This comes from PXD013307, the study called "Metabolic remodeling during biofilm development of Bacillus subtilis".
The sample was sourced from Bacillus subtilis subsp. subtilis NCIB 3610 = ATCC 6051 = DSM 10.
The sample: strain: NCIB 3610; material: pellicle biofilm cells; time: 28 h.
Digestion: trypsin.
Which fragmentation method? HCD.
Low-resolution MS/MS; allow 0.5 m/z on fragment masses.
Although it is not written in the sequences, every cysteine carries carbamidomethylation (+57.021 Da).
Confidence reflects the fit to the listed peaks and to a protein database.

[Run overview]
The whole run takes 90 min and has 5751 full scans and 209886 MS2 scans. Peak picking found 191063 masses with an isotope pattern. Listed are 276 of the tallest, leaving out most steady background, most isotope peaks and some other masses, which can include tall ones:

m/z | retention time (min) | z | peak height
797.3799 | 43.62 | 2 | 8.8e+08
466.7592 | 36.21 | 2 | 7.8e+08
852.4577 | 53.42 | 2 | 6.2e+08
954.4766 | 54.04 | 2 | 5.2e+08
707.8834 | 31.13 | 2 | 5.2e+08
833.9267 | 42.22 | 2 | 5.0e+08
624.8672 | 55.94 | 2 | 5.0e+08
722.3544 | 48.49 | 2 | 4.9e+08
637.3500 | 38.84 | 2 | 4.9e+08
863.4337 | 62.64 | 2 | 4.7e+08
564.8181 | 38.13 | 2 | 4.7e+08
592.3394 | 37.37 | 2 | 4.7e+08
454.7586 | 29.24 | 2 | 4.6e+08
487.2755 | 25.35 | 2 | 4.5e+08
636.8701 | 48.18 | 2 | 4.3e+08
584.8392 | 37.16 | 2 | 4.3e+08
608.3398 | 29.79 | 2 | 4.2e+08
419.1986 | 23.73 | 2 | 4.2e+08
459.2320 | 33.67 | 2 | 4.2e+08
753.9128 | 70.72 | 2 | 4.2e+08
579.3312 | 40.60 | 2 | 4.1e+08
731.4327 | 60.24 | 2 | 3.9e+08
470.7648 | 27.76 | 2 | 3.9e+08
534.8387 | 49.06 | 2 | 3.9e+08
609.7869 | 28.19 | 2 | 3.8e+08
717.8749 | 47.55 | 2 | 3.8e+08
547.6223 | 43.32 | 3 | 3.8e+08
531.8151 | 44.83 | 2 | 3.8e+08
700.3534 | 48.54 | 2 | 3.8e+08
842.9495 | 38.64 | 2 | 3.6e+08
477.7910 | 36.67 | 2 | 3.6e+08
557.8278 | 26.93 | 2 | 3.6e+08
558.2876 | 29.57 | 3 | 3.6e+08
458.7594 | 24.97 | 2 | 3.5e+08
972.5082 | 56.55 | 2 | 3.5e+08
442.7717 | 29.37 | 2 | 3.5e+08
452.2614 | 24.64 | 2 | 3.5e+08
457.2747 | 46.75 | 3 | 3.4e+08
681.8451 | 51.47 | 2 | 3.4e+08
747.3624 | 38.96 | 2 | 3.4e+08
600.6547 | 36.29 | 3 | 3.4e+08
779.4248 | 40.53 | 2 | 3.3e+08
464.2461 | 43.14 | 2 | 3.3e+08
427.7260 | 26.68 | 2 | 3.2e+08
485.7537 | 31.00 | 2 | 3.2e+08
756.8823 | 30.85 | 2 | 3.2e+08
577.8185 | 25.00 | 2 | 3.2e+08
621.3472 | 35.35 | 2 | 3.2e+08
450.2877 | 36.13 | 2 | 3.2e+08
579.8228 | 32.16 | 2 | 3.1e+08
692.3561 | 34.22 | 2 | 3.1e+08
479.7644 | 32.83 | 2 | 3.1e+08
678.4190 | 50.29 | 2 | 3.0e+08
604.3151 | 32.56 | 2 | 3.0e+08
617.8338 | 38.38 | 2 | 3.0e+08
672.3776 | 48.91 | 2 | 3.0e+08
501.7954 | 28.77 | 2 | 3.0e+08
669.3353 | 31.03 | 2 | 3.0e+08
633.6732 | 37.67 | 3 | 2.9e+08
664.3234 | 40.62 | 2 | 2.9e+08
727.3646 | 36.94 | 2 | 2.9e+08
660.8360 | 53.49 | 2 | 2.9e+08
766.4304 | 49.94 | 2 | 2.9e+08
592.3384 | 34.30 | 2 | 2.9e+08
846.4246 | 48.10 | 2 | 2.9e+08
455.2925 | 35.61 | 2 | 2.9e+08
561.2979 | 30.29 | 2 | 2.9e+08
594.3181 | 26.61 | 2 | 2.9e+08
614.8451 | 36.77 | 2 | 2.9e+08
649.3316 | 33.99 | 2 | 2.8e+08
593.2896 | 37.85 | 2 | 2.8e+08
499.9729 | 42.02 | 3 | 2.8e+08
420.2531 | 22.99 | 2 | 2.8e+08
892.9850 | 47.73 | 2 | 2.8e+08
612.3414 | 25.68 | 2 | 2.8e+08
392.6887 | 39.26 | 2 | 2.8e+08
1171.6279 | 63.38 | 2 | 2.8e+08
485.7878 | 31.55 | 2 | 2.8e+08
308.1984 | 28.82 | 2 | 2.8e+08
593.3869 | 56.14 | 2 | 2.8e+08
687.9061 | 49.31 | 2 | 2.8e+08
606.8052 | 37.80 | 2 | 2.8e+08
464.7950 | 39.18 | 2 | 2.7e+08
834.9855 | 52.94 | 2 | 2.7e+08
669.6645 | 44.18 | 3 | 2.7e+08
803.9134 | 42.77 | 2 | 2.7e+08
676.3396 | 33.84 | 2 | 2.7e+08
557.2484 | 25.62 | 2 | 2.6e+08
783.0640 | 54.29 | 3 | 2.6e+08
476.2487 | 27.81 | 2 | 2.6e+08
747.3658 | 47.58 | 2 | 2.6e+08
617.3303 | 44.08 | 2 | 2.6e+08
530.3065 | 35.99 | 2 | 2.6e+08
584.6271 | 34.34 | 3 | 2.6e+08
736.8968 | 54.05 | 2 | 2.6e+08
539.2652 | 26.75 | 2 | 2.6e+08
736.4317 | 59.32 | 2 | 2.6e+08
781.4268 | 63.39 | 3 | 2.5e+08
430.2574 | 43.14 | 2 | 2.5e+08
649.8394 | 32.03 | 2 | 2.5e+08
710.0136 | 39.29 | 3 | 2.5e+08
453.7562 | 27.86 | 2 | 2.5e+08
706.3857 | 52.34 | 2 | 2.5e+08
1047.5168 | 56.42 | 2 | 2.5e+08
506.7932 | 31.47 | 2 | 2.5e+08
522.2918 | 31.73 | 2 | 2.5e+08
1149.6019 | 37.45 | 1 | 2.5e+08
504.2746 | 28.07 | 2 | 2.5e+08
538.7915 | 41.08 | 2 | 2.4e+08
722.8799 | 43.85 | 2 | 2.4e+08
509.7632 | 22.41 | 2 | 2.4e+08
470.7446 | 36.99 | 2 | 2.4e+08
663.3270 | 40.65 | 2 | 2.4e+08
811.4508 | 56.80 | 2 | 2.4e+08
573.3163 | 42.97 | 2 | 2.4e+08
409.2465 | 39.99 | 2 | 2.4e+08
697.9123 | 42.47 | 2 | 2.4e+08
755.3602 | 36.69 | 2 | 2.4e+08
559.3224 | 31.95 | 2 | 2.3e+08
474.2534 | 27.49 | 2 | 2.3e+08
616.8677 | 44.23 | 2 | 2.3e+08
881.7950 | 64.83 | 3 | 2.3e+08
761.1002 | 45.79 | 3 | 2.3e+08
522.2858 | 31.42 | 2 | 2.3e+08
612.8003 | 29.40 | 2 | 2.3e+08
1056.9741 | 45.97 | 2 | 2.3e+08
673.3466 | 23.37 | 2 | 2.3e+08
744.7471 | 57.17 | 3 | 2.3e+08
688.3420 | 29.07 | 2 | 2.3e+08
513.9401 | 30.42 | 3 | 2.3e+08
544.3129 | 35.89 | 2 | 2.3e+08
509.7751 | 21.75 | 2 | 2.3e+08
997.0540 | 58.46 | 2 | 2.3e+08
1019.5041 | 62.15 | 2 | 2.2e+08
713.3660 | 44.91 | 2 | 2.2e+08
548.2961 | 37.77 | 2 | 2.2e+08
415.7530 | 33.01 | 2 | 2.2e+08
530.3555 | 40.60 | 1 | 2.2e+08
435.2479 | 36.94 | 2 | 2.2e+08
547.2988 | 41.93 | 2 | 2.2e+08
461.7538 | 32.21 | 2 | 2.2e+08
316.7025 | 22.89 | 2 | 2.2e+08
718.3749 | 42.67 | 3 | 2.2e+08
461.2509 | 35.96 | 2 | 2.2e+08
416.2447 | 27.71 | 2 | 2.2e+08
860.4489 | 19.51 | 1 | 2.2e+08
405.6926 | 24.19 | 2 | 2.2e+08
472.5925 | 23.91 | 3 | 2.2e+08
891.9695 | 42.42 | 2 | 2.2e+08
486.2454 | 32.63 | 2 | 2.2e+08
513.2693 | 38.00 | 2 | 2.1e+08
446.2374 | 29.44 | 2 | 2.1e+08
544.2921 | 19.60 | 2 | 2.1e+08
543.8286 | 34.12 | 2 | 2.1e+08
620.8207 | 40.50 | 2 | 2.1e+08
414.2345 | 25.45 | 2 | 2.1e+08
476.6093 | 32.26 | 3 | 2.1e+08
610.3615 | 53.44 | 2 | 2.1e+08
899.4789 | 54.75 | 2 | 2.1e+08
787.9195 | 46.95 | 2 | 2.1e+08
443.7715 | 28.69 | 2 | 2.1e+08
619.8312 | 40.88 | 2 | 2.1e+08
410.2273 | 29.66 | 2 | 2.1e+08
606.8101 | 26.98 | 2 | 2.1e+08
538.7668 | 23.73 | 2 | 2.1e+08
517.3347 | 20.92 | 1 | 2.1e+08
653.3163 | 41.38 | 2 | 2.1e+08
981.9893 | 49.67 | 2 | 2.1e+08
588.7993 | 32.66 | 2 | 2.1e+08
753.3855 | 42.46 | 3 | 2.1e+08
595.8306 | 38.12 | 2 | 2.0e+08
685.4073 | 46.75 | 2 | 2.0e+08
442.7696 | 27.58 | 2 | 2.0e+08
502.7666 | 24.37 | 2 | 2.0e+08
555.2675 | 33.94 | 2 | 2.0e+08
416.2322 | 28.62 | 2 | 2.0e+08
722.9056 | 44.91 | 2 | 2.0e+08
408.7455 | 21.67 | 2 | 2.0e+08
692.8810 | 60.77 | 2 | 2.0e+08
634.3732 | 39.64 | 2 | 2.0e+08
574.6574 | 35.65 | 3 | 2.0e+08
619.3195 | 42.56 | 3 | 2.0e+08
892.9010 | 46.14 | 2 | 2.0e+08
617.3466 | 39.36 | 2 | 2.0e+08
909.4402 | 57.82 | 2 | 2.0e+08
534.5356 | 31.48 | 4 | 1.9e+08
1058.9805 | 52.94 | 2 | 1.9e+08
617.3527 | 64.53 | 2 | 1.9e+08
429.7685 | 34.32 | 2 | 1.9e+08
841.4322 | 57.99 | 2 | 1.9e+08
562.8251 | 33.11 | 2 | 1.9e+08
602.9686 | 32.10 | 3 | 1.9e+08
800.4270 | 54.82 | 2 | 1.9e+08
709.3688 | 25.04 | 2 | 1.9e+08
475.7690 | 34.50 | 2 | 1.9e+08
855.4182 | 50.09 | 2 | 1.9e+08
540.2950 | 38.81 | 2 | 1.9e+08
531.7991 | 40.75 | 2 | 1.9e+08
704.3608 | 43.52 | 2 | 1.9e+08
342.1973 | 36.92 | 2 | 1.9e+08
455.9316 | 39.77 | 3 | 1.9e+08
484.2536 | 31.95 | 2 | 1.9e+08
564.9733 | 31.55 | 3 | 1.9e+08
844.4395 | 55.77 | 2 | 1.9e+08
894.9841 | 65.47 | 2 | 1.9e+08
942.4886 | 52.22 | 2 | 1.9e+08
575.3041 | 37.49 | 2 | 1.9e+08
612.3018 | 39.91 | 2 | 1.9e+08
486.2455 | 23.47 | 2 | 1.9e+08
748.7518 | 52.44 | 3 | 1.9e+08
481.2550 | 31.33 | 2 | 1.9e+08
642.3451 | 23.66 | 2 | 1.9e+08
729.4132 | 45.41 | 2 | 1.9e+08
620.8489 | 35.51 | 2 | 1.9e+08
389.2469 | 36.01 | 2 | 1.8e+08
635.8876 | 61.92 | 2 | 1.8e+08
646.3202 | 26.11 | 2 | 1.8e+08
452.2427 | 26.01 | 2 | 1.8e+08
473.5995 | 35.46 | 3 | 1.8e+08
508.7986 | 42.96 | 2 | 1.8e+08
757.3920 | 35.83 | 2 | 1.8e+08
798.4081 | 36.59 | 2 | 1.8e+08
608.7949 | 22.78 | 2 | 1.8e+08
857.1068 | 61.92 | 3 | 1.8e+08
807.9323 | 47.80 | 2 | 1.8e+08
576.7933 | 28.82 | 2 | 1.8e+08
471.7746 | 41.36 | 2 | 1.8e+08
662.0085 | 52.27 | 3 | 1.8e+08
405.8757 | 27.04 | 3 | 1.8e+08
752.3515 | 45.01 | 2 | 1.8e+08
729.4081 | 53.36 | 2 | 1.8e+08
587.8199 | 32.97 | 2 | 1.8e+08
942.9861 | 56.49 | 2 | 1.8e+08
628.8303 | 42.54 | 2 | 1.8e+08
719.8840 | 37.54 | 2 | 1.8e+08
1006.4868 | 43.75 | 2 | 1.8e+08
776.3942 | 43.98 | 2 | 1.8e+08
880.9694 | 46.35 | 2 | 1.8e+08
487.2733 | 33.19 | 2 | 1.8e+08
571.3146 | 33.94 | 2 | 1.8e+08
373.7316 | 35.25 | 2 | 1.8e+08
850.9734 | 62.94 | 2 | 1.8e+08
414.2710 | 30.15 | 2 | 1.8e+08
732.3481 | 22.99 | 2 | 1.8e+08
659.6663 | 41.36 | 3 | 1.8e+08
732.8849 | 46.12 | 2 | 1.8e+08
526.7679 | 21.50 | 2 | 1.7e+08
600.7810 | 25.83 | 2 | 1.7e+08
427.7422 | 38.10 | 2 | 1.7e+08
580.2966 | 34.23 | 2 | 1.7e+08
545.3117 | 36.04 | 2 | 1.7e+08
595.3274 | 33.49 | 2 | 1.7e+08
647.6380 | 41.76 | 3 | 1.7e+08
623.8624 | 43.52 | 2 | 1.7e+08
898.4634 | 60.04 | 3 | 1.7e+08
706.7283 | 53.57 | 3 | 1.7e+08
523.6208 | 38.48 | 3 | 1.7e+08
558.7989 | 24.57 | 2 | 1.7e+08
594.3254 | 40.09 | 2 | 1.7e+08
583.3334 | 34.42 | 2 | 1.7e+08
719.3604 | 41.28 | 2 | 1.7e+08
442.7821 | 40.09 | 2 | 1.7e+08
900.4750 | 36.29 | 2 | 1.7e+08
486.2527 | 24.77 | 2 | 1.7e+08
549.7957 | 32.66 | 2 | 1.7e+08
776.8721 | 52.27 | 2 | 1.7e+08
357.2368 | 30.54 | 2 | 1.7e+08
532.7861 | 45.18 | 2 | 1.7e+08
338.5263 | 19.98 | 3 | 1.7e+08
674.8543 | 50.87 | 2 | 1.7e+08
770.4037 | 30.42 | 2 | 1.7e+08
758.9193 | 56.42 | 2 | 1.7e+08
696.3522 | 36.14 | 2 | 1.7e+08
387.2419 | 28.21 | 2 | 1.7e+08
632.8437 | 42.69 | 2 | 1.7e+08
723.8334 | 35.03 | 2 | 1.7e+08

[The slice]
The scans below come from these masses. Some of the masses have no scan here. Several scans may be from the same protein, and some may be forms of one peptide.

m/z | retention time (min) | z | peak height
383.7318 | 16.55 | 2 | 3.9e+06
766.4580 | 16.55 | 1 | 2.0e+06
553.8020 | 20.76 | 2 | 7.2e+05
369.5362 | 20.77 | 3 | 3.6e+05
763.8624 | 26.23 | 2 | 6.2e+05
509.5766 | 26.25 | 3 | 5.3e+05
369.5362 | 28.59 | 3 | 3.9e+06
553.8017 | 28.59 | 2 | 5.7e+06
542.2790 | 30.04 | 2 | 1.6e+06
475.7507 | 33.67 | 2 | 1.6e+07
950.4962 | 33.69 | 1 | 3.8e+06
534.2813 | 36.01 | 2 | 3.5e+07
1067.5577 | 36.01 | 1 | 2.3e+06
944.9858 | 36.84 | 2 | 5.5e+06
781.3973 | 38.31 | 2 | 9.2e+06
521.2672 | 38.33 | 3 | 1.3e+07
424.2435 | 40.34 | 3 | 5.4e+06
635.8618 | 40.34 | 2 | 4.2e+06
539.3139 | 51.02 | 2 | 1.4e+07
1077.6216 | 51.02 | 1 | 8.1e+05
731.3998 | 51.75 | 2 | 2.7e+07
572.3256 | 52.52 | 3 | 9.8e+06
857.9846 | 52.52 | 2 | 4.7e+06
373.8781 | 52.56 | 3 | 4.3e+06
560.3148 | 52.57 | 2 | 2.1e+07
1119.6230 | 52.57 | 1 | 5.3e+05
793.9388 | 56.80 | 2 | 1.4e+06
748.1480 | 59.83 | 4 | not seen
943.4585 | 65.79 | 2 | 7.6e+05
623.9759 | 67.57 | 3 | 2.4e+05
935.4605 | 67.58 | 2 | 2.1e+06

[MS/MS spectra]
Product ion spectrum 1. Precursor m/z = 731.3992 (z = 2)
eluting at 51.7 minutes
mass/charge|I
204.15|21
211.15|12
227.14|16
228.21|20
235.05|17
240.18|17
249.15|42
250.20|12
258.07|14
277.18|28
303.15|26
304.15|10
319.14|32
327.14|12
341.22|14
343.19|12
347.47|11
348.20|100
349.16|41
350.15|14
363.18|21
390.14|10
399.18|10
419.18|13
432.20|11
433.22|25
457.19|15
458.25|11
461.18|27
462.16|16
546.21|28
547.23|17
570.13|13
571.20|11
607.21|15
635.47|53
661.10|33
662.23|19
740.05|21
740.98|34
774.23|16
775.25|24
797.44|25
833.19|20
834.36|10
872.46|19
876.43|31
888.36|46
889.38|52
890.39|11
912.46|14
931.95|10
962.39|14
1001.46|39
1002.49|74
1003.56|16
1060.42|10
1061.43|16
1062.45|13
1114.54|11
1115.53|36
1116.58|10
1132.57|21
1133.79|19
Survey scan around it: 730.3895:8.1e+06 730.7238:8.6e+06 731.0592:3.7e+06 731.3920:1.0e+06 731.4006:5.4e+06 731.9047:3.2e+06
Best candidate: IAYLLNLDNIDGK (confidence 99%)
Protein: Probable peptide export ATP-binding protein YydI (yydI, Q45593)
Peak identities: 204.15 -> y2, 319.14 -> y3, 432.20 -> y4, 546.21 -> y5, 661.10 -> y6, 774.23 -> y7, 888.36 -> y8, 1001.46 -> y9, 1114.54 -> y10, 348.20 -> b3, 461.18 -> b4, 433.22 -> a4

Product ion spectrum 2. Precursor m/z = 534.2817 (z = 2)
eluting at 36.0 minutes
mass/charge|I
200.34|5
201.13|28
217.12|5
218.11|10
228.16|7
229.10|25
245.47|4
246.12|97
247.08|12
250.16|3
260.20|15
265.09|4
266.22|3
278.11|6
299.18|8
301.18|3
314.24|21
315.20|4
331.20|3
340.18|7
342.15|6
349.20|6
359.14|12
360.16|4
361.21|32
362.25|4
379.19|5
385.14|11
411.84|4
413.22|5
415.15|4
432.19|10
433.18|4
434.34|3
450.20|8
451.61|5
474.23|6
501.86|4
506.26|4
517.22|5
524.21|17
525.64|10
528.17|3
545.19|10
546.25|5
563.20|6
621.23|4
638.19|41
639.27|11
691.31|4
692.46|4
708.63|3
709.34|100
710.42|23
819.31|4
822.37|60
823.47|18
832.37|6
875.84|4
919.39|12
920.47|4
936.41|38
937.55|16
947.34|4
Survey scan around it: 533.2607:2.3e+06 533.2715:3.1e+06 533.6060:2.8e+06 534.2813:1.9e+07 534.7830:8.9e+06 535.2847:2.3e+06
Best candidate: MNIANYTLK (confidence 99%)
Protein: Probable peptide export ATP-binding protein YydI (yydI, Q45593)
Peak identities: 260.20 -> y2, 361.21 -> y3, 524.21 -> y4, 638.19 -> y5, 709.34 -> y6, 822.37 -> y7, 936.41 -> y8, 246.12 -> b2, 359.14 -> b3, 506.26 -> y4-H2O, 621.23 -> y5-NH3, 691.31 -> y6-H2O, 919.39 -> y8-NH3, 228.16 -> b2-H2O, 229.10 -> b2-NH3, 342.15 -> b3-NH3, 413.22 -> b4-NH3, 218.11 -> a2, 331.20 -> a3, 360.16 -> b3 isotope, 362.25 -> y3 isotope, 639.27 -> y5 isotope, 710.42 -> y6 isotope, 823.47 -> y7 isotope, 920.47 -> y8-NH3 isotope, 937.55 -> y8 isotope

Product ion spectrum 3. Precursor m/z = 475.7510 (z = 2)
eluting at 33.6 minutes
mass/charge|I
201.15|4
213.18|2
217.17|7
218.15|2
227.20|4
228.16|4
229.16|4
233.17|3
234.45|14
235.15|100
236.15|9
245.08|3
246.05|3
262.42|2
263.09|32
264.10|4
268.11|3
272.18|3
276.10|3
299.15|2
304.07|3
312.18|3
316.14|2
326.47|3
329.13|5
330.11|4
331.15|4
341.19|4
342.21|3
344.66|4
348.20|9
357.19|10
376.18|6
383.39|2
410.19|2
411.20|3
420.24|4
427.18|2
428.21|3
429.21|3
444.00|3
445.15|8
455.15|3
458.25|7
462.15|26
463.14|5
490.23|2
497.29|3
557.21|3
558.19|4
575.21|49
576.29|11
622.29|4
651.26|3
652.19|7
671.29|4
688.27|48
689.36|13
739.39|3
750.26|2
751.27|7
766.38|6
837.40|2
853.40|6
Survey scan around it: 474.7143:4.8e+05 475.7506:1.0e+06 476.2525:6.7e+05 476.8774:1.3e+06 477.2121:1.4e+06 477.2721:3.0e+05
Best candidate: DFLLNNSK (confidence 99%)
Protein: Probable peptide export ATP-binding protein YydI (yydI, Q45593)
Peak identities: 462.15 -> y4, 575.21 -> y5, 688.27 -> y6, 263.09 -> b2, 376.18 -> b3, 331.15 -> y3-NH3, 445.15 -> y4-NH3, 245.08 -> b2-H2O, 235.15 -> a2, 348.20 -> y3 or a3, 463.14 -> y4 isotope, 576.29 -> y5 isotope, 689.36 -> y6 isotope

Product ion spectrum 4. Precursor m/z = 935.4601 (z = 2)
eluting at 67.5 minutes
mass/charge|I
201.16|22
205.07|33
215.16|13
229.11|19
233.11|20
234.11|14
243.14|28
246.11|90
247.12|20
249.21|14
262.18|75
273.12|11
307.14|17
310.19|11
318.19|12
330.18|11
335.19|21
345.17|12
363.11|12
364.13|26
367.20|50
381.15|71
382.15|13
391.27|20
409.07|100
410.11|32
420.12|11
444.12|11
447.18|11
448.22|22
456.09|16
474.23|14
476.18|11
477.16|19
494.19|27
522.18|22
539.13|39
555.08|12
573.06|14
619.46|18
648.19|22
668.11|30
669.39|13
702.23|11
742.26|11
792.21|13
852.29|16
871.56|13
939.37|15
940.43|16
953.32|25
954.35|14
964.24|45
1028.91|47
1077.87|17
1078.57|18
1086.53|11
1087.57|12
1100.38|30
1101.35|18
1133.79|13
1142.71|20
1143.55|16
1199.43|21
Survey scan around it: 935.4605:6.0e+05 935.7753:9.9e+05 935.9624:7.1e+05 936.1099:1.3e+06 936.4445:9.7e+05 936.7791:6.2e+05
Best candidate: MNYLFDFYQSLLTSK (confidence 99%)
Protein: UPF0122 protein YlxM (ylxM, P37104)
Peak identities: 234.11 -> y2, 335.19 -> y3, 448.22 -> y4, 648.19 -> y6, 939.37 -> y8, 1086.53 -> y9, 246.11 -> b2, 409.07 -> b3, 522.18 -> b4, 669.39 -> b5, 229.11 -> b2-NH3, 381.15 -> a3, 494.19 -> a4, 410.11 -> b3 isotope

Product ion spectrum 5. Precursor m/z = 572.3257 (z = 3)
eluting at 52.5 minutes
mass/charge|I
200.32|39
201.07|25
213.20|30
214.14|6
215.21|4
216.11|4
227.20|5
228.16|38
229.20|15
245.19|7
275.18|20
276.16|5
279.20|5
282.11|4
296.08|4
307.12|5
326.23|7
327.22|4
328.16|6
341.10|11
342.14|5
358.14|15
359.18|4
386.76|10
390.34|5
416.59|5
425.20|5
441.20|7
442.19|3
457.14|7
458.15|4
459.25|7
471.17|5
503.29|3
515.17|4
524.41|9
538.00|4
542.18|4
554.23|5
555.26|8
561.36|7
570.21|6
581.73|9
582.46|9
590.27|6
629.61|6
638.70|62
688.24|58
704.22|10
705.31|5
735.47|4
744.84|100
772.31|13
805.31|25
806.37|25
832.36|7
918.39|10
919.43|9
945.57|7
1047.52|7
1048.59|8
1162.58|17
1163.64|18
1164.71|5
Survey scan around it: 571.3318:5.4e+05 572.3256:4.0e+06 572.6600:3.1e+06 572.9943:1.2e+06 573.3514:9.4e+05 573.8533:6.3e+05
Best candidate: NIIVLDEITNSLDKK (confidence 99%)
Protein: Probable peptide export ATP-binding protein YydI (yydI, Q45593)
Peak identities: 275.18 -> y2, 503.29 -> y4, 590.27 -> y5, 704.22 -> y6, 805.31 -> y7, 918.39 -> y8, 1047.52 -> y9, 524.41 -> y9++, 1162.58 -> y10, 581.73 -> y10++, 638.70 -> y11++, 688.24 -> y12++, 744.84 -> y13++, 228.16 -> b2, 341.10 -> b3, 200.32 -> a2, 705.31 -> y6 isotope

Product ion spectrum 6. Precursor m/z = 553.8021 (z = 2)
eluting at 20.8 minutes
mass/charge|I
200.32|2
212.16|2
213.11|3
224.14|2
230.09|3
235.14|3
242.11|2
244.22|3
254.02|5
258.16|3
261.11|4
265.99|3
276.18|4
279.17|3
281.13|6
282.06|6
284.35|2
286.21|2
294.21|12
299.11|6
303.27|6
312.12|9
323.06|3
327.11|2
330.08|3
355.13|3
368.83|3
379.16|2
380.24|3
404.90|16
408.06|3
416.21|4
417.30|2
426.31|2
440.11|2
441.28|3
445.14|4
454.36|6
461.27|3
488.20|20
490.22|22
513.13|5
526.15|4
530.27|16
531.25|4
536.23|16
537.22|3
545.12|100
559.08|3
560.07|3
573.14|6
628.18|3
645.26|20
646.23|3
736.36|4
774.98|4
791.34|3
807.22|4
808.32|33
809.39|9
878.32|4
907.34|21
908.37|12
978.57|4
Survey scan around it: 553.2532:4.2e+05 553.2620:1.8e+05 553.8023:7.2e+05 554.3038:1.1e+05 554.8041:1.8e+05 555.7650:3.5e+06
Best candidate: QAVYDNIKR (confidence 99%)
Protein: UPF0122 protein YlxM (ylxM, P37104)
Peak identities: 303.27 -> y2, 416.21 -> y3, 530.27 -> y4, 645.26 -> y5, 808.32 -> y6, 404.90 -> y6++, 907.34 -> y7, 978.57 -> y8, 490.22 -> y8++, 299.11 -> b3, 286.21 -> y2-NH3, 791.34 -> y6-NH3, 281.13 -> b3-H2O, 545.12 -> precursor-H2O++, 531.25 -> y4 isotope, 646.23 -> y5 isotope, 809.39 -> y6 isotope, 908.37 -> y7 isotope

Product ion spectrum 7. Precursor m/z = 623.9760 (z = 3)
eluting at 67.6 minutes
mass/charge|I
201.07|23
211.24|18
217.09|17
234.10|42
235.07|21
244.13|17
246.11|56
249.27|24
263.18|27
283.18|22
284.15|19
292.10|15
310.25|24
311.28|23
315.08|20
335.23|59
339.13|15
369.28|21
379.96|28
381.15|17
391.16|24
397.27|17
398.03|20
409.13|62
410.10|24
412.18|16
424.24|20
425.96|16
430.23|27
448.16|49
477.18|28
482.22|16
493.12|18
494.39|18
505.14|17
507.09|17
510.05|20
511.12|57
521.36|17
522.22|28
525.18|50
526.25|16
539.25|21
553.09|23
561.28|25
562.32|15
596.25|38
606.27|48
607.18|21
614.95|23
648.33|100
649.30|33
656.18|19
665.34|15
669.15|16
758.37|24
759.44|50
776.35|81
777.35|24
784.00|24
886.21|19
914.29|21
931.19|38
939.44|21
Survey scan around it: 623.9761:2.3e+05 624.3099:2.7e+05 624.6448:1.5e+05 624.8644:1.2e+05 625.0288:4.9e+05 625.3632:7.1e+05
The same neutral mass as scan 4, at another charge and at about the same time. Shared peaks include that scan's b2, b3, b4, y2, y3, y4, y6 and y8.
Best candidate: MNYLFDFYQSLLTSK (confidence 99%)
Protein: UPF0122 protein YlxM (ylxM, P37104)
Peak identities: 234.10 -> y2, 335.23 -> y3, 448.16 -> y4, 561.28 -> y5, 648.33 -> y6, 776.35 -> y7, 939.44 -> y8, 246.11 -> b2, 409.13 -> b3, 522.22 -> b4, 217.09 -> y2-NH3, 430.23 -> y4-H2O, 505.14 -> b4-NH3, 759.44 -> b12-H2O++, 649.30 -> y6 isotope, 777.35 -> y7 isotope

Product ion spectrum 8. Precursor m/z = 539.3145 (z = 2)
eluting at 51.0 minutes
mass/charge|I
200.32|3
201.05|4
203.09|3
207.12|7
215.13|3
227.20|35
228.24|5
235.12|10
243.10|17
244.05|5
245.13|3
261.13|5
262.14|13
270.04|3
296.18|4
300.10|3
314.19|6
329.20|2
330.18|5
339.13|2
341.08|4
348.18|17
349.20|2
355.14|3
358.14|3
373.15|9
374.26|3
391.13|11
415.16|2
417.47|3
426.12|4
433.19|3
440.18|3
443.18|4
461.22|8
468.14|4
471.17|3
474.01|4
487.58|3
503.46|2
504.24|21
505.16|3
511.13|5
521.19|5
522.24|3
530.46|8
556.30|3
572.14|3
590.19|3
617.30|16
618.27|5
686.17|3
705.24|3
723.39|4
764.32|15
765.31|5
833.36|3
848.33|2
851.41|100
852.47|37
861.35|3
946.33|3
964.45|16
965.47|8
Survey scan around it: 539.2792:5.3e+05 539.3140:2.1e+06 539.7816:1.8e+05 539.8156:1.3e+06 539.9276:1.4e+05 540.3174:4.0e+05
Best candidate: LLSFLLEDK (confidence 99%)
Protein: Probable peptide export ATP-binding protein YydI (yydI, Q45593)
Peak identities: 262.14 -> y2, 391.13 -> y3, 504.24 -> y4, 617.30 -> y5, 764.32 -> y6, 851.41 -> y7, 964.45 -> y8, 227.20 -> b2, 314.19 -> b3, 461.22 -> b4, 373.15 -> y3-H2O, 833.36 -> y7-H2O, 296.18 -> b3-H2O, 443.18 -> b4-H2O, 556.30 -> b5-H2O, 530.46 -> precursor-H2O++, 374.26 -> y3-H2O isotope, 505.16 -> y4 isotope, 618.27 -> y5 isotope, 765.31 -> y6 isotope, 852.47 -> y7 isotope, 965.47 -> y8 isotope

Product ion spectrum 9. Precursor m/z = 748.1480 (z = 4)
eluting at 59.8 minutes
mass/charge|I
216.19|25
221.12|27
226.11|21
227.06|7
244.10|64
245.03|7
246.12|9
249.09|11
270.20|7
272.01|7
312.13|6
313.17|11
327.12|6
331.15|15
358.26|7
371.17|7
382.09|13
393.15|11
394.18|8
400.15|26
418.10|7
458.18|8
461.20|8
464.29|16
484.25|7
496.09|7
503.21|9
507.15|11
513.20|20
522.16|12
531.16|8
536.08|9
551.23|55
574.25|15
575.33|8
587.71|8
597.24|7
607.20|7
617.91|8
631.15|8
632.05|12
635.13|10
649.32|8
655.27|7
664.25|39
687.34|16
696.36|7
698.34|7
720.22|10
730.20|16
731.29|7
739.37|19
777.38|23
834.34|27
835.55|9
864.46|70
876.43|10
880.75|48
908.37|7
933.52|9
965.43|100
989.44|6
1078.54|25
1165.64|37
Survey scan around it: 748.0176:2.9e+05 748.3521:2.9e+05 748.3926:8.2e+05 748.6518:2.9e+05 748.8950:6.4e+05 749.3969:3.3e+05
Best candidate: QNVSLISSSSNIPNDVSKDFLLHFLSK (confidence 60%)
Protein: Probable peptide export ATP-binding protein YydI (yydI, Q45593), if the peptide is right
Peak identities: 631.15 -> y5, 880.75 -> y15++, 587.71 -> y15+++, 664.25 -> b13++, 216.19 -> y2-H2O, 226.11 -> b2-NH3

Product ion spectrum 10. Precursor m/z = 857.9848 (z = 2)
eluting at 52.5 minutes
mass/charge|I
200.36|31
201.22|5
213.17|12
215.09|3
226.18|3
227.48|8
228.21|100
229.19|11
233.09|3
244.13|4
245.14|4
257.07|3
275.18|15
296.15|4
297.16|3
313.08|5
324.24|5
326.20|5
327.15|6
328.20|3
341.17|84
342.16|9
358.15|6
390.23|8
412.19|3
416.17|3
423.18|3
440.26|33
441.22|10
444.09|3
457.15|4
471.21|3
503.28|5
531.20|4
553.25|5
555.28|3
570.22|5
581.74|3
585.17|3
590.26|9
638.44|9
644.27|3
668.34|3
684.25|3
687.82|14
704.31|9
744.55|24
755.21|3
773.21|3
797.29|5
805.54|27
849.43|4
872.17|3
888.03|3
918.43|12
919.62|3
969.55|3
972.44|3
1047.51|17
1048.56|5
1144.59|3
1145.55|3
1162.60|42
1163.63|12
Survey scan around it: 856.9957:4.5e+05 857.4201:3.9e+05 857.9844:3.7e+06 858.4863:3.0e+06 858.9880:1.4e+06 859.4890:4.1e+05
Same neutral mass as scan 5, at another charge and at about the same time. The peaks in common include scan 5's y7, y8, y9, y10, y10++, y11++, y12++ and y13++.
Best candidate: NIIVLDEITNSLDKK (confidence 99%)
Protein: Probable peptide export ATP-binding protein YydI (yydI, Q45593)
Peak identities: 275.18 -> y2, 390.23 -> y3, 503.28 -> y4, 590.26 -> y5, 704.31 -> y6, 805.54 -> y7, 918.43 -> y8, 1047.51 -> y9, 1162.60 -> y10, 581.74 -> y10++, 638.44 -> y11++, 687.82 -> y12++, 744.55 -> y13++, 228.21 -> b2, 341.17 -> b3, 440.26 -> b4, 553.25 -> b5, 668.34 -> b6, 797.29 -> b7, 257.07 -> y2-H2O, 1144.59 -> y10-H2O, 324.24 -> b3-NH3, 423.18 -> b4-NH3, 412.19 -> a4, 441.22 -> b4 isotope, 919.62 -> y8 isotope, 1048.56 -> y9 isotope, 1163.63 -> y10 isotope

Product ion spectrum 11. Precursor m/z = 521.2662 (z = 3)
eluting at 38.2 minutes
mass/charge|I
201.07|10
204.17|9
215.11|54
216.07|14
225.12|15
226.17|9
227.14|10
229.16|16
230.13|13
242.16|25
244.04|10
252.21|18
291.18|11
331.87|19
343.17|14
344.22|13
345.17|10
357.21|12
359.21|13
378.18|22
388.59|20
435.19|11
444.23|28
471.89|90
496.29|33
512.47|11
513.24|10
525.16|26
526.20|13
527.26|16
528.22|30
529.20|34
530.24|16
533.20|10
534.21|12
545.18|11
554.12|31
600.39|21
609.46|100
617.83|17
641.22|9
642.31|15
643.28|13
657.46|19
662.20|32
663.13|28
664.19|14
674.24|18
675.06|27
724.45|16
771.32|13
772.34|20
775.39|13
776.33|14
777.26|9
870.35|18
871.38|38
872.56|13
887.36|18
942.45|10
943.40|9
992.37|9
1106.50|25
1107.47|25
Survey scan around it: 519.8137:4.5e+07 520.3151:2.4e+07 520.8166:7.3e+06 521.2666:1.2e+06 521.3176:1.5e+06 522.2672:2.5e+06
Best candidate: TLLQDTDLHFSSGK (confidence 99%)
Protein: Probable peptide export ATP-binding protein YydI (yydI, Q45593)
Peak identities: 204.17 -> y2, 291.18 -> y3, 378.18 -> y4, 525.16 -> y5, 662.20 -> y6, 775.39 -> y7, 496.29 -> y9++, 1106.50 -> y10, 554.12 -> y10++, 617.83 -> y11++, 674.24 -> y12++, 215.11 -> b2

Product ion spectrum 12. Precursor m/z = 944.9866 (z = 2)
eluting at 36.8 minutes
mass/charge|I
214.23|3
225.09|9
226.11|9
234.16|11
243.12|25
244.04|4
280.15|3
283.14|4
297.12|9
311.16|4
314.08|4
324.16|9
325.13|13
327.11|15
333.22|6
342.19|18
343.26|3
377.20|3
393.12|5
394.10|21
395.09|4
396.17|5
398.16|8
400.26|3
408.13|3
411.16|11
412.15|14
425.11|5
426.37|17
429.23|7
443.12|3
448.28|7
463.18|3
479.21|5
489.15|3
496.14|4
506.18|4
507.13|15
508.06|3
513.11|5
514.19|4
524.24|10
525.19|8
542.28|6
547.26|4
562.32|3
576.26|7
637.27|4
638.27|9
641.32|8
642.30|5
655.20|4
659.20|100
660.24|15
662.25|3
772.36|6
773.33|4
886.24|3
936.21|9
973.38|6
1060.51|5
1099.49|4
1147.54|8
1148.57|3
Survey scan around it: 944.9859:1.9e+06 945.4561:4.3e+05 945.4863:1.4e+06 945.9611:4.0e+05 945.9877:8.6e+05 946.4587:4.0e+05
Best candidate: QNVSLISSSSNIPNDVSK (confidence 99%)
Protein: Probable peptide export ATP-binding protein YydI (yydI, Q45593)
Peak identities: 234.16 -> y2, 333.22 -> y3, 448.28 -> y4, 562.32 -> y5, 659.20 -> y6, 772.36 -> y7, 1060.51 -> y10, 1147.54 -> y11, 243.12 -> b2, 342.19 -> b3, 429.23 -> b4, 542.28 -> b5, 641.32 -> y6-H2O, 225.09 -> b2-H2O, 226.11 -> b2-NH3, 324.16 -> b3-H2O, 325.13 -> b3-NH3, 411.16 -> b4-H2O, 412.15 -> b4-NH3, 524.24 -> b5-H2O, 638.27 -> b6-NH3, 1099.49 -> b11-H2O, 936.21 -> precursor-H2O++, 660.24 -> y6 isotope, 773.33 -> y7 isotope, 1148.57 -> y11 isotope

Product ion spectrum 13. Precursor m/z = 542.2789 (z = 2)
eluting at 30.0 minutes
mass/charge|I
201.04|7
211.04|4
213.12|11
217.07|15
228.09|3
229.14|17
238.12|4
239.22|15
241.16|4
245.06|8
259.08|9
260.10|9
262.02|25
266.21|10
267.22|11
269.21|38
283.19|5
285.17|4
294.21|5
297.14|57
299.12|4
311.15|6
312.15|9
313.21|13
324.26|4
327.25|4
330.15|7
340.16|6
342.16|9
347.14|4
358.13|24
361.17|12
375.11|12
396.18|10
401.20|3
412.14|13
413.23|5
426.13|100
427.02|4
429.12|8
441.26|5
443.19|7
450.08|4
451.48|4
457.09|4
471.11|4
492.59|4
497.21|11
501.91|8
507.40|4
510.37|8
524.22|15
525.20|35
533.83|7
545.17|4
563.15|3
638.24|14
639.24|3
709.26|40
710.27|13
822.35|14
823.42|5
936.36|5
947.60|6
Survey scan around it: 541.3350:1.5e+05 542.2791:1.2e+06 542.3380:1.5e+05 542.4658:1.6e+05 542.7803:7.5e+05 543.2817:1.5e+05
Against scan 2, the neutral mass is about 15.99 Da heavier. The peaks in common include that scan's y2, y3, y4, y5, y6, y7 and y8. Shifted by that mass: scan 2's b2 to 262.02, b3 to 375.11.
Best candidate: M[Oxidation]NIANYTLK (confidence 99%)
Protein: Probable peptide export ATP-binding protein YydI (yydI, Q45593)
Peak identities: 260.10 -> y2, 361.17 -> y3, 524.22 -> y4, 638.24 -> y5, 709.26 -> y6, 822.35 -> y7, 412.14 -> y7++, 936.36 -> y8, 262.02 -> b2, 375.11 -> b3, 245.06 -> b2-NH3, 358.13 -> b3-NH3, 429.12 -> b4-NH3, 347.14 -> a3, 639.24 -> y5 isotope, 710.27 -> y6 isotope, 823.42 -> y7 isotope

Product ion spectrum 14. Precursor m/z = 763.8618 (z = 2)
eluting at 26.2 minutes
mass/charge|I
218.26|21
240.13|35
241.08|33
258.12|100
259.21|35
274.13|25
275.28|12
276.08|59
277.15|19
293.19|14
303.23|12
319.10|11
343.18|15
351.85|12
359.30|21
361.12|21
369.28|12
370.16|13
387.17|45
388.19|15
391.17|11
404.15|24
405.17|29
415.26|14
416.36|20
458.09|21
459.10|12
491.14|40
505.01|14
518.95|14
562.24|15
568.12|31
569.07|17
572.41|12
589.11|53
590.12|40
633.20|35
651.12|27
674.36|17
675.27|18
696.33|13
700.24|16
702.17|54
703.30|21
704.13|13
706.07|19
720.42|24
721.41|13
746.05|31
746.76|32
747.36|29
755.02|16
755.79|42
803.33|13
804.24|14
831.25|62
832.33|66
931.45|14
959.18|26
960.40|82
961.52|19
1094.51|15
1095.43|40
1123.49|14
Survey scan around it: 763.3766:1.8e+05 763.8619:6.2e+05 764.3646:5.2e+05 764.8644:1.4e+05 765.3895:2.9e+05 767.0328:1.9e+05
Best candidate: RTEAMLEQYEEK (confidence 99%)
Protein: UPF0122 protein YlxM (ylxM, P37104)
Peak identities: 276.08 -> y2, 405.17 -> y3, 568.12 -> y4, 696.33 -> y5, 258.12 -> b2, 387.17 -> b3, 458.09 -> b4, 589.11 -> b5, 702.17 -> b6, 831.25 -> b7, 959.18 -> b8, 240.13 -> b2-H2O, 370.16 -> b3-NH3, 755.02 -> precursor-H2O++, 388.19 -> b3 isotope, 703.30 -> b6 isotope

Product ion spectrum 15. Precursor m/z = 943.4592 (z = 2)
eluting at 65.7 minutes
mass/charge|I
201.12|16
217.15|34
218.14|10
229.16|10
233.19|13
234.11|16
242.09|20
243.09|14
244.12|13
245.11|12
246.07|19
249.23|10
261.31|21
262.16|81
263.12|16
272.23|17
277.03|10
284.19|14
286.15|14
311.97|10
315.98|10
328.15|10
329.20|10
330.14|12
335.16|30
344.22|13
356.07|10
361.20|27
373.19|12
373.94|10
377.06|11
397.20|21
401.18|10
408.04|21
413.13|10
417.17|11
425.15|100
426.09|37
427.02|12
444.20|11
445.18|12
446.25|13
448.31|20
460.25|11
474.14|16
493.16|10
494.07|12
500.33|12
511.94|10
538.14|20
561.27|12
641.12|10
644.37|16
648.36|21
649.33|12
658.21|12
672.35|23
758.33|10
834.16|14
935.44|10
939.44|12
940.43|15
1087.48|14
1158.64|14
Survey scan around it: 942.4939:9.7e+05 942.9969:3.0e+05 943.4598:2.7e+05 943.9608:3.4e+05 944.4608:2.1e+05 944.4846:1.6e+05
Against scan 7, this peptide measures about 16.00 Da heavier. Shared peaks include scan 7's y2, y3, y4, y5, y6 and y8. Moved by the same mass: that scan's b2 to 262.16, b3 to 425.15, b4 to 538.14.
Best candidate: M[Oxidation]NYLFDFYQSLLTSK (confidence 99%)
Protein: UPF0122 protein YlxM (ylxM, P37104)
Peak identities: 234.11 -> y2, 335.16 -> y3, 448.31 -> y4, 561.27 -> y5, 648.36 -> y6, 939.44 -> y8, 262.16 -> b2, 425.15 -> b3, 538.14 -> b4, 217.15 -> y2-NH3, 408.04 -> b3-NH3, 397.20 -> a3, 426.09 -> b3 isotope, 649.33 -> y6 isotope

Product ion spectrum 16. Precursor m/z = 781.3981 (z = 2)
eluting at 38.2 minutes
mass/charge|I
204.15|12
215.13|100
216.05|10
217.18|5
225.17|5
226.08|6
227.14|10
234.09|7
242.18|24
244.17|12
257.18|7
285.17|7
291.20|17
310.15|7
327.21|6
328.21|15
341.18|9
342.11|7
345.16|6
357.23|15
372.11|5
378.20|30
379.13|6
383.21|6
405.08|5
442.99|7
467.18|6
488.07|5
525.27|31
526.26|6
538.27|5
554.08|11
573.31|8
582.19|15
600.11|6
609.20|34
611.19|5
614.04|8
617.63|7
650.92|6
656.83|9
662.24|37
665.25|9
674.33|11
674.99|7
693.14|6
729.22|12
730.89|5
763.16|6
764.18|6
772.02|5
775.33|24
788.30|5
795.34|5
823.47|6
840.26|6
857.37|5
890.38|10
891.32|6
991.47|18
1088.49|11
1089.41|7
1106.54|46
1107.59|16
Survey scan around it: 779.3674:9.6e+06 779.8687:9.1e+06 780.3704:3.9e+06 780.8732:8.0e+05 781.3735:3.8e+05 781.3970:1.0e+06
Same neutral mass as scan 11, in a different charge state and at about the same time. The peaks in common include scan 11's y2, y3, y4, y5, y6, y7, y10 and y12++.
Best candidate: TLLQDTDLHFSSGK (confidence 99%)
Protein: Probable peptide export ATP-binding protein YydI (yydI, Q45593)
Peak identities: 204.15 -> y2, 291.20 -> y3, 378.20 -> y4, 525.27 -> y5, 662.24 -> y6, 775.33 -> y7, 890.38 -> y8, 991.47 -> y9, 1106.54 -> y10, 674.33 -> y12++, 730.89 -> y13++, 215.13 -> b2, 328.21 -> b3, 1088.49 -> y10-H2O, 310.15 -> b3-H2O, 554.08 -> y10++ or b5-NH3, 379.13 -> y4 isotope, 526.26 -> y5 isotope, 891.32 -> y8 isotope, 1107.59 -> y10 isotope

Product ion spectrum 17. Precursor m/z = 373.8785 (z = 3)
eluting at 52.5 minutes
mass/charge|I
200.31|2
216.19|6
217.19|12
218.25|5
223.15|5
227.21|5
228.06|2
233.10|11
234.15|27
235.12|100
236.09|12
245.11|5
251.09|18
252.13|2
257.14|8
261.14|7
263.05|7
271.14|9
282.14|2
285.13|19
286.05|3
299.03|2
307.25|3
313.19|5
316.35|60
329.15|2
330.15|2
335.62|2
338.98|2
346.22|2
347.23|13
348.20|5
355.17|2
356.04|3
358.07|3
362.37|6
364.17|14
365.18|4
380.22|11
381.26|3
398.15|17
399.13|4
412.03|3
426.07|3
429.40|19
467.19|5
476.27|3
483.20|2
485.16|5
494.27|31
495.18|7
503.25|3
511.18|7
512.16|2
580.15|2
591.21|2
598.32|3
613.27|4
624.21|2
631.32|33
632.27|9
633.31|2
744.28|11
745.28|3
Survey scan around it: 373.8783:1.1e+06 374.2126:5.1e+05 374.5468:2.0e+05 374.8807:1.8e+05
Best candidate: DFLLHFLSK (confidence 99%)
Protein: Probable peptide export ATP-binding protein YydI (yydI, Q45593)
Peak identities: 234.15 -> y2, 347.23 -> y3, 494.27 -> y4, 631.32 -> y5, 316.35 -> y5++, 744.28 -> y6, 429.40 -> y7++, 263.05 -> b2, 217.19 -> y2-NH3, 235.12 -> a2, 364.17 -> y6-NH3++ or y6-H2O++, 495.18 -> y4 isotope, 632.27 -> y5 isotope, 745.28 -> y6 isotope

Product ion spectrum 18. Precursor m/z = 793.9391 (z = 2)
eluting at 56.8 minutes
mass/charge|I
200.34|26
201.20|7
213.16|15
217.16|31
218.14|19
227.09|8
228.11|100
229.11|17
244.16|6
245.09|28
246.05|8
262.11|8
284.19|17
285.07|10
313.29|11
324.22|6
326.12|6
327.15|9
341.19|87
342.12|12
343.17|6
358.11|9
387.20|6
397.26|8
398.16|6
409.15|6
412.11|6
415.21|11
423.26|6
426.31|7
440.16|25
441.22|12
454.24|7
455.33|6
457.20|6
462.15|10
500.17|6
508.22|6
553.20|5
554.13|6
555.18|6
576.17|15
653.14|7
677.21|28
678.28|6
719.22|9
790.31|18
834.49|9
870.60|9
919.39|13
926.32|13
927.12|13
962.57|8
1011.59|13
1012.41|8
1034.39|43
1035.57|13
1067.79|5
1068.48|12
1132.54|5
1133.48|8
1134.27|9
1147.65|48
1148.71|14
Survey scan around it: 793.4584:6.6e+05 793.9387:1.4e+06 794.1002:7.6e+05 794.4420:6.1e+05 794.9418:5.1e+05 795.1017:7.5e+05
Compared with scan 10, the neutral mass is about 128.09 Da lighter. The peaks in common include scan 10's b2, b3, b4 and b5. Shifted by that mass: that scan's y3 to 262.11 (y2 here), y5 to 462.15 (y4 here), y6 to 576.17 (y5 here), y7 to 677.21 (y6 here), y8 to 790.31 (y7 here).
Best candidate: NIIVLDEITNSLDK (confidence 99%)
Protein: Probable peptide export ATP-binding protein YydI (yydI, Q45593)
Peak identities: 262.11 -> y2, 462.15 -> y4, 576.17 -> y5, 677.21 -> y6, 790.31 -> y7, 919.39 -> y8, 1034.39 -> y9, 1147.65 -> y10, 228.11 -> b2, 341.19 -> b3, 440.16 -> b4, 553.20 -> b5, 1011.59 -> b9, 244.16 -> y2-H2O, 245.09 -> y2-NH3, 358.11 -> y3-NH3, 324.22 -> b3-NH3, 423.26 -> b4-NH3, 412.11 -> a4, 678.28 -> y6 isotope, 1012.41 -> b9 isotope, 1035.57 -> y9 isotope, 1148.71 -> y10 isotope

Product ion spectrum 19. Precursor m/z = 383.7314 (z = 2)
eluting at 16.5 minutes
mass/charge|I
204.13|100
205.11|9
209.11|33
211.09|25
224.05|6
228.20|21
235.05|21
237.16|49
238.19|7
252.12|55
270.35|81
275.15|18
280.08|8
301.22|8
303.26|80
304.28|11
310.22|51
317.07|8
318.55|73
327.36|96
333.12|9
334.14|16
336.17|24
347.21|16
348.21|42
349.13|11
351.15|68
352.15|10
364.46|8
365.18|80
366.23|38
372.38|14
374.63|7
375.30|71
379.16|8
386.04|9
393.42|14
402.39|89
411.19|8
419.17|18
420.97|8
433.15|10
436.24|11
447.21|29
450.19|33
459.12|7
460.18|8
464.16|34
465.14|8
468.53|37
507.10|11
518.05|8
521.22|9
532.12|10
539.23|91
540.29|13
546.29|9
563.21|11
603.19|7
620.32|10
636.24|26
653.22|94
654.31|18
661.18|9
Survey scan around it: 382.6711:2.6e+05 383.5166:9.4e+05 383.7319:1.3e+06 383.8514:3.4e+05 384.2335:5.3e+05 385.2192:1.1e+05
Best candidate: INHVVGK (confidence 99%)
Protein: Probable peptide export ATP-binding protein YydI (yydI, Q45593)
Peak identities: 204.13 -> y2, 303.26 -> y3, 402.39 -> y4, 539.23 -> y5, 270.35 -> y5++, 653.22 -> y6, 327.36 -> y6++, 228.20 -> b2, 365.18 -> b3, 464.16 -> b4, 563.21 -> b5, 620.32 -> b6, 211.09 -> b2-NH3, 347.21 -> b3-H2O, 447.21 -> b4-NH3, 546.29 -> b5-NH3, 603.19 -> b6-NH3, 374.63 -> precursor-H2O++, 465.14 -> b4 isotope, 540.29 -> y5 isotope, 654.31 -> y6 isotope

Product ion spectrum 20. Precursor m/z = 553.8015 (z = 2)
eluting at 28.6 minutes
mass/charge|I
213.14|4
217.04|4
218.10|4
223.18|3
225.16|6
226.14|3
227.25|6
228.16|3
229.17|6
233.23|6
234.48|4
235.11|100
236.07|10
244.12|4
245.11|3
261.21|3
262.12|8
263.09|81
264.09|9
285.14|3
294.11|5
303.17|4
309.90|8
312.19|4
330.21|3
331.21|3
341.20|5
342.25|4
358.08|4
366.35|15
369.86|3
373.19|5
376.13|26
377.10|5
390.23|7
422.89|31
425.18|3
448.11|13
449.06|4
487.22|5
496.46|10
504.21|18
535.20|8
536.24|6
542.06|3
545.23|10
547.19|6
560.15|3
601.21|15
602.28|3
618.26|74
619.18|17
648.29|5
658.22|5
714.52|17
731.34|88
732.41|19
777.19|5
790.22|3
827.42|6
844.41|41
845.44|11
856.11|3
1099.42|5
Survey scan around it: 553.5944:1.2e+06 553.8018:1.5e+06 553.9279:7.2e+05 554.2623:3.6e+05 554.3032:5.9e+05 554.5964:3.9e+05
Compared with scan 3, the neutral mass is about 156.10 Da heavier. Shared peaks include that scan's b2 and b3. Moved by the same mass: scan 3's y4 to 618.26 (y5 here), y5 to 731.34 (y6 here), y6 to 844.41 (y7 here).
Best candidate: DFLLNNSKR (confidence 99%)
Protein: Probable peptide export ATP-binding protein YydI (yydI, Q45593)
Peak identities: 303.17 -> y2, 390.23 -> y3, 504.21 -> y4, 618.26 -> y5, 309.90 -> y5++, 731.34 -> y6, 366.35 -> y6++, 844.41 -> y7, 422.89 -> y7++, 496.46 -> y8++, 263.09 -> b2, 376.13 -> b3, 285.14 -> y2-H2O, 373.19 -> y3-NH3, 601.21 -> y5-NH3, 827.42 -> y7-NH3, 358.08 -> b3-H2O, 235.11 -> a2, 377.10 -> b3 isotope, 602.28 -> y5-NH3 isotope, 619.18 -> y5 isotope, 732.41 -> y6 isotope, 845.44 -> y7 isotope

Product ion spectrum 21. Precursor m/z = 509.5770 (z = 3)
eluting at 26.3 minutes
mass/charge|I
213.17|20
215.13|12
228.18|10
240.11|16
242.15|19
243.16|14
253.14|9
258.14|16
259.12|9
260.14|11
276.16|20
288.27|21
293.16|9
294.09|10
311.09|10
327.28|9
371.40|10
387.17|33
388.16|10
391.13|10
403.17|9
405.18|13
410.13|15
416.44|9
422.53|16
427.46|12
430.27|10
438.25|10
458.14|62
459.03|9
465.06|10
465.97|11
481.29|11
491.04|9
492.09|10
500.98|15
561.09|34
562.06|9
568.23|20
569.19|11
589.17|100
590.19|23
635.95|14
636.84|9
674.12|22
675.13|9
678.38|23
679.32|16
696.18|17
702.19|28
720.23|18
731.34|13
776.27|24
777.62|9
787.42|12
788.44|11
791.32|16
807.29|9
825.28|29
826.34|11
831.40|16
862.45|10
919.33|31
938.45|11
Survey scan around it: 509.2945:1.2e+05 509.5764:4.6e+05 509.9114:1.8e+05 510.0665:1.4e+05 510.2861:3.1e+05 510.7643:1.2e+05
Same neutral mass as scan 14, at another charge and at about the same time. Recurring here: that scan's b3, b4, b5, b7, y2, y3, y4 and y5.
Best candidate: RTEAMLEQYEEK (confidence 99%)
Protein: UPF0122 protein YlxM (ylxM, P37104)
Peak identities: 276.16 -> y2, 405.18 -> y3, 568.23 -> y4, 696.18 -> y5, 825.28 -> y6, 938.45 -> y7, 258.14 -> b2, 387.17 -> b3, 458.14 -> b4, 589.17 -> b5, 831.40 -> b7, 416.44 -> b7++, 240.11 -> b2-H2O, 459.03 -> b4 isotope, 590.19 -> b5 isotope, 826.34 -> y6 isotope

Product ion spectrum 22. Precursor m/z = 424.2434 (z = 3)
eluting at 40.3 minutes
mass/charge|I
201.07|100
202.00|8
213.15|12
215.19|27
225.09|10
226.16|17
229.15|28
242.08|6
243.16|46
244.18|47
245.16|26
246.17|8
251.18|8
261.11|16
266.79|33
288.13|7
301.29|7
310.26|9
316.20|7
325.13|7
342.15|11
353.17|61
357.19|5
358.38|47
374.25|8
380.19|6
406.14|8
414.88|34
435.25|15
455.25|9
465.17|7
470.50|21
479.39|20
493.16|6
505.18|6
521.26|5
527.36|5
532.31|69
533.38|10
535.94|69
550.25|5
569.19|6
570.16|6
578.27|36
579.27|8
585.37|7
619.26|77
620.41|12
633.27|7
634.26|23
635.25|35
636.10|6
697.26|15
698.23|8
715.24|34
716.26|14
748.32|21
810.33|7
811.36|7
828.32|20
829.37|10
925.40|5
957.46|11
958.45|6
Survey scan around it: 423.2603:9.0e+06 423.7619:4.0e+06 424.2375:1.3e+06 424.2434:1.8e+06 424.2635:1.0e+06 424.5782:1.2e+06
Best candidate: TVIEIHGFLNK (confidence 99%)
Protein: Probable peptide export ATP-binding protein YydI (yydI, Q45593)
Peak identities: 261.11 -> y2, 374.25 -> y3, 521.26 -> y4, 578.27 -> y5, 715.24 -> y6, 358.38 -> y6++, 828.32 -> y7, 414.88 -> y7++, 957.46 -> y8, 479.39 -> y8++, 535.94 -> y9++, 585.37 -> y10++, 201.07 -> b2, 243.16 -> y2-H2O, 357.19 -> y3-NH3, 811.36 -> y7-NH3, 579.27 -> y5 isotope, 716.26 -> y6 isotope, 829.37 -> y7 isotope, 958.45 -> y8 isotope

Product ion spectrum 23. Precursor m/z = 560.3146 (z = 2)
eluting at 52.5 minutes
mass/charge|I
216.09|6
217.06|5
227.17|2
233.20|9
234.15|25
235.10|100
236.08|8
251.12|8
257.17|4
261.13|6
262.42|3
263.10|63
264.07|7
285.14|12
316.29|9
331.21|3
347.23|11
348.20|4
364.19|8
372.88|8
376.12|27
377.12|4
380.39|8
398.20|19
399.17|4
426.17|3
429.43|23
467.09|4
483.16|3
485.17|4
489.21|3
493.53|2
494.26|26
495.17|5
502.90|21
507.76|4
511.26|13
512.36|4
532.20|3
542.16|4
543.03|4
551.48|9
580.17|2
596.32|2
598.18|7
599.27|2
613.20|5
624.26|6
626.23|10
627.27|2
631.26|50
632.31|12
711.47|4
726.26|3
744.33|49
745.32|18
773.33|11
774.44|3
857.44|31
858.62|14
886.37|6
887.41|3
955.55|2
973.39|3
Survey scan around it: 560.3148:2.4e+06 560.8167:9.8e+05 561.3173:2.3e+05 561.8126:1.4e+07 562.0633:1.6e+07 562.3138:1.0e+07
The same neutral mass as scan 17, at another charge and at about the same time. Recurring here: that scan's b2, y2, y3, y4, y5, y5++, y6 and y7++.
Best candidate: DFLLHFLSK (confidence 99%)
Protein: Probable peptide export ATP-binding protein YydI (yydI, Q45593)
Peak identities: 234.15 -> y2, 347.23 -> y3, 494.26 -> y4, 631.26 -> y5, 316.29 -> y5++, 744.33 -> y6, 857.44 -> y7, 429.43 -> y7++, 502.90 -> y8++, 263.10 -> b2, 376.12 -> b3, 489.21 -> b4, 626.23 -> b5, 773.33 -> b6, 886.37 -> b7, 973.39 -> b8, 216.09 -> y2-H2O, 613.20 -> y5-H2O, 235.10 -> a2, 551.48 -> precursor-H2O++, 377.12 -> b3 isotope, 495.17 -> y4 isotope, 627.27 -> b5 isotope, 632.31 -> y5 isotope, 745.32 -> y6 isotope, 774.44 -> b6 isotope, 858.62 -> y7 isotope, 887.41 -> b7 isotope

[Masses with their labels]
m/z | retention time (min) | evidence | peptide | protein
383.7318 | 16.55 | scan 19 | INHVVGK | yydI
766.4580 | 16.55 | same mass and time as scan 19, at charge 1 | INHVVGK | yydI
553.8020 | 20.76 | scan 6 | QAVYDNIKR | ylxM
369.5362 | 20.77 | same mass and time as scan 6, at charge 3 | QAVYDNIKR | ylxM
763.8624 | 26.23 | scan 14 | RTEAMLEQYEEK | ylxM
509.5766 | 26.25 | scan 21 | RTEAMLEQYEEK | ylxM
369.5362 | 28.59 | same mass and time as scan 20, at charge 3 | DFLLNNSKR | yydI
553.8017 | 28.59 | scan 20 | DFLLNNSKR | yydI
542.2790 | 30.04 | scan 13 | M[Oxidation]NIANYTLK | yydI
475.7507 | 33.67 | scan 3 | DFLLNNSK | yydI
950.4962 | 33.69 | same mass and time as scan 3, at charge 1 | DFLLNNSK | yydI
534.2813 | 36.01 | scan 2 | MNIANYTLK | yydI
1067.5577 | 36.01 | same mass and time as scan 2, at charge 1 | MNIANYTLK | yydI
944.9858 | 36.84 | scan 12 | QNVSLISSSSNIPNDVSK | yydI
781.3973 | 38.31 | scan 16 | TLLQDTDLHFSSGK | yydI
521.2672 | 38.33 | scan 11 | TLLQDTDLHFSSGK | yydI
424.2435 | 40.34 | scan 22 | TVIEIHGFLNK | yydI
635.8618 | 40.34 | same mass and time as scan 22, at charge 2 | TVIEIHGFLNK | yydI
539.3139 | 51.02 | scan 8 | LLSFLLEDK | yydI
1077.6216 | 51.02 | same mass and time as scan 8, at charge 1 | LLSFLLEDK | yydI
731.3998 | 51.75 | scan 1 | IAYLLNLDNIDGK | yydI
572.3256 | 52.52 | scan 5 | NIIVLDEITNSLDKK | yydI
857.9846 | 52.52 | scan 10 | NIIVLDEITNSLDKK | yydI
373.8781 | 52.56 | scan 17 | DFLLHFLSK | yydI
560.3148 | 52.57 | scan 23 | DFLLHFLSK | yydI
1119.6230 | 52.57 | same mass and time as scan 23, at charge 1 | DFLLHFLSK | yydI
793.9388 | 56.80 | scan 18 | NIIVLDEITNSLDK | yydI
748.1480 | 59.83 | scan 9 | QNVSLISSSSNIPNDVSKDFLLHFLSK (uncertain) | yydI, if the peptide is right
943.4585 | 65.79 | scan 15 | M[Oxidation]NYLFDFYQSLLTSK | ylxM
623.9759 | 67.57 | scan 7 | MNYLFDFYQSLLTSK | ylxM
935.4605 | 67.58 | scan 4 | MNYLFDFYQSLLTSK | ylxM

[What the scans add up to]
- Scans 1, 2, 3, 5, 8, 10, 11, 12, 13, 16, 17, 18, 19, 20, 22 and 23: 12 peptides of Probable peptide export ATP-binding protein YydI (yydI, Q45593). These scans cover residues 1-9, 14-34, 45-53, 60-86, 96-108 and 124-158 of its 209 residues. Scan 9 may belong here too.
- Scans 4, 6, 7, 14, 15 and 21: 3 peptides of UPF0122 protein YlxM (ylxM, P37104). These scans cover residues 9-23 and 50-69 of its 110 residues.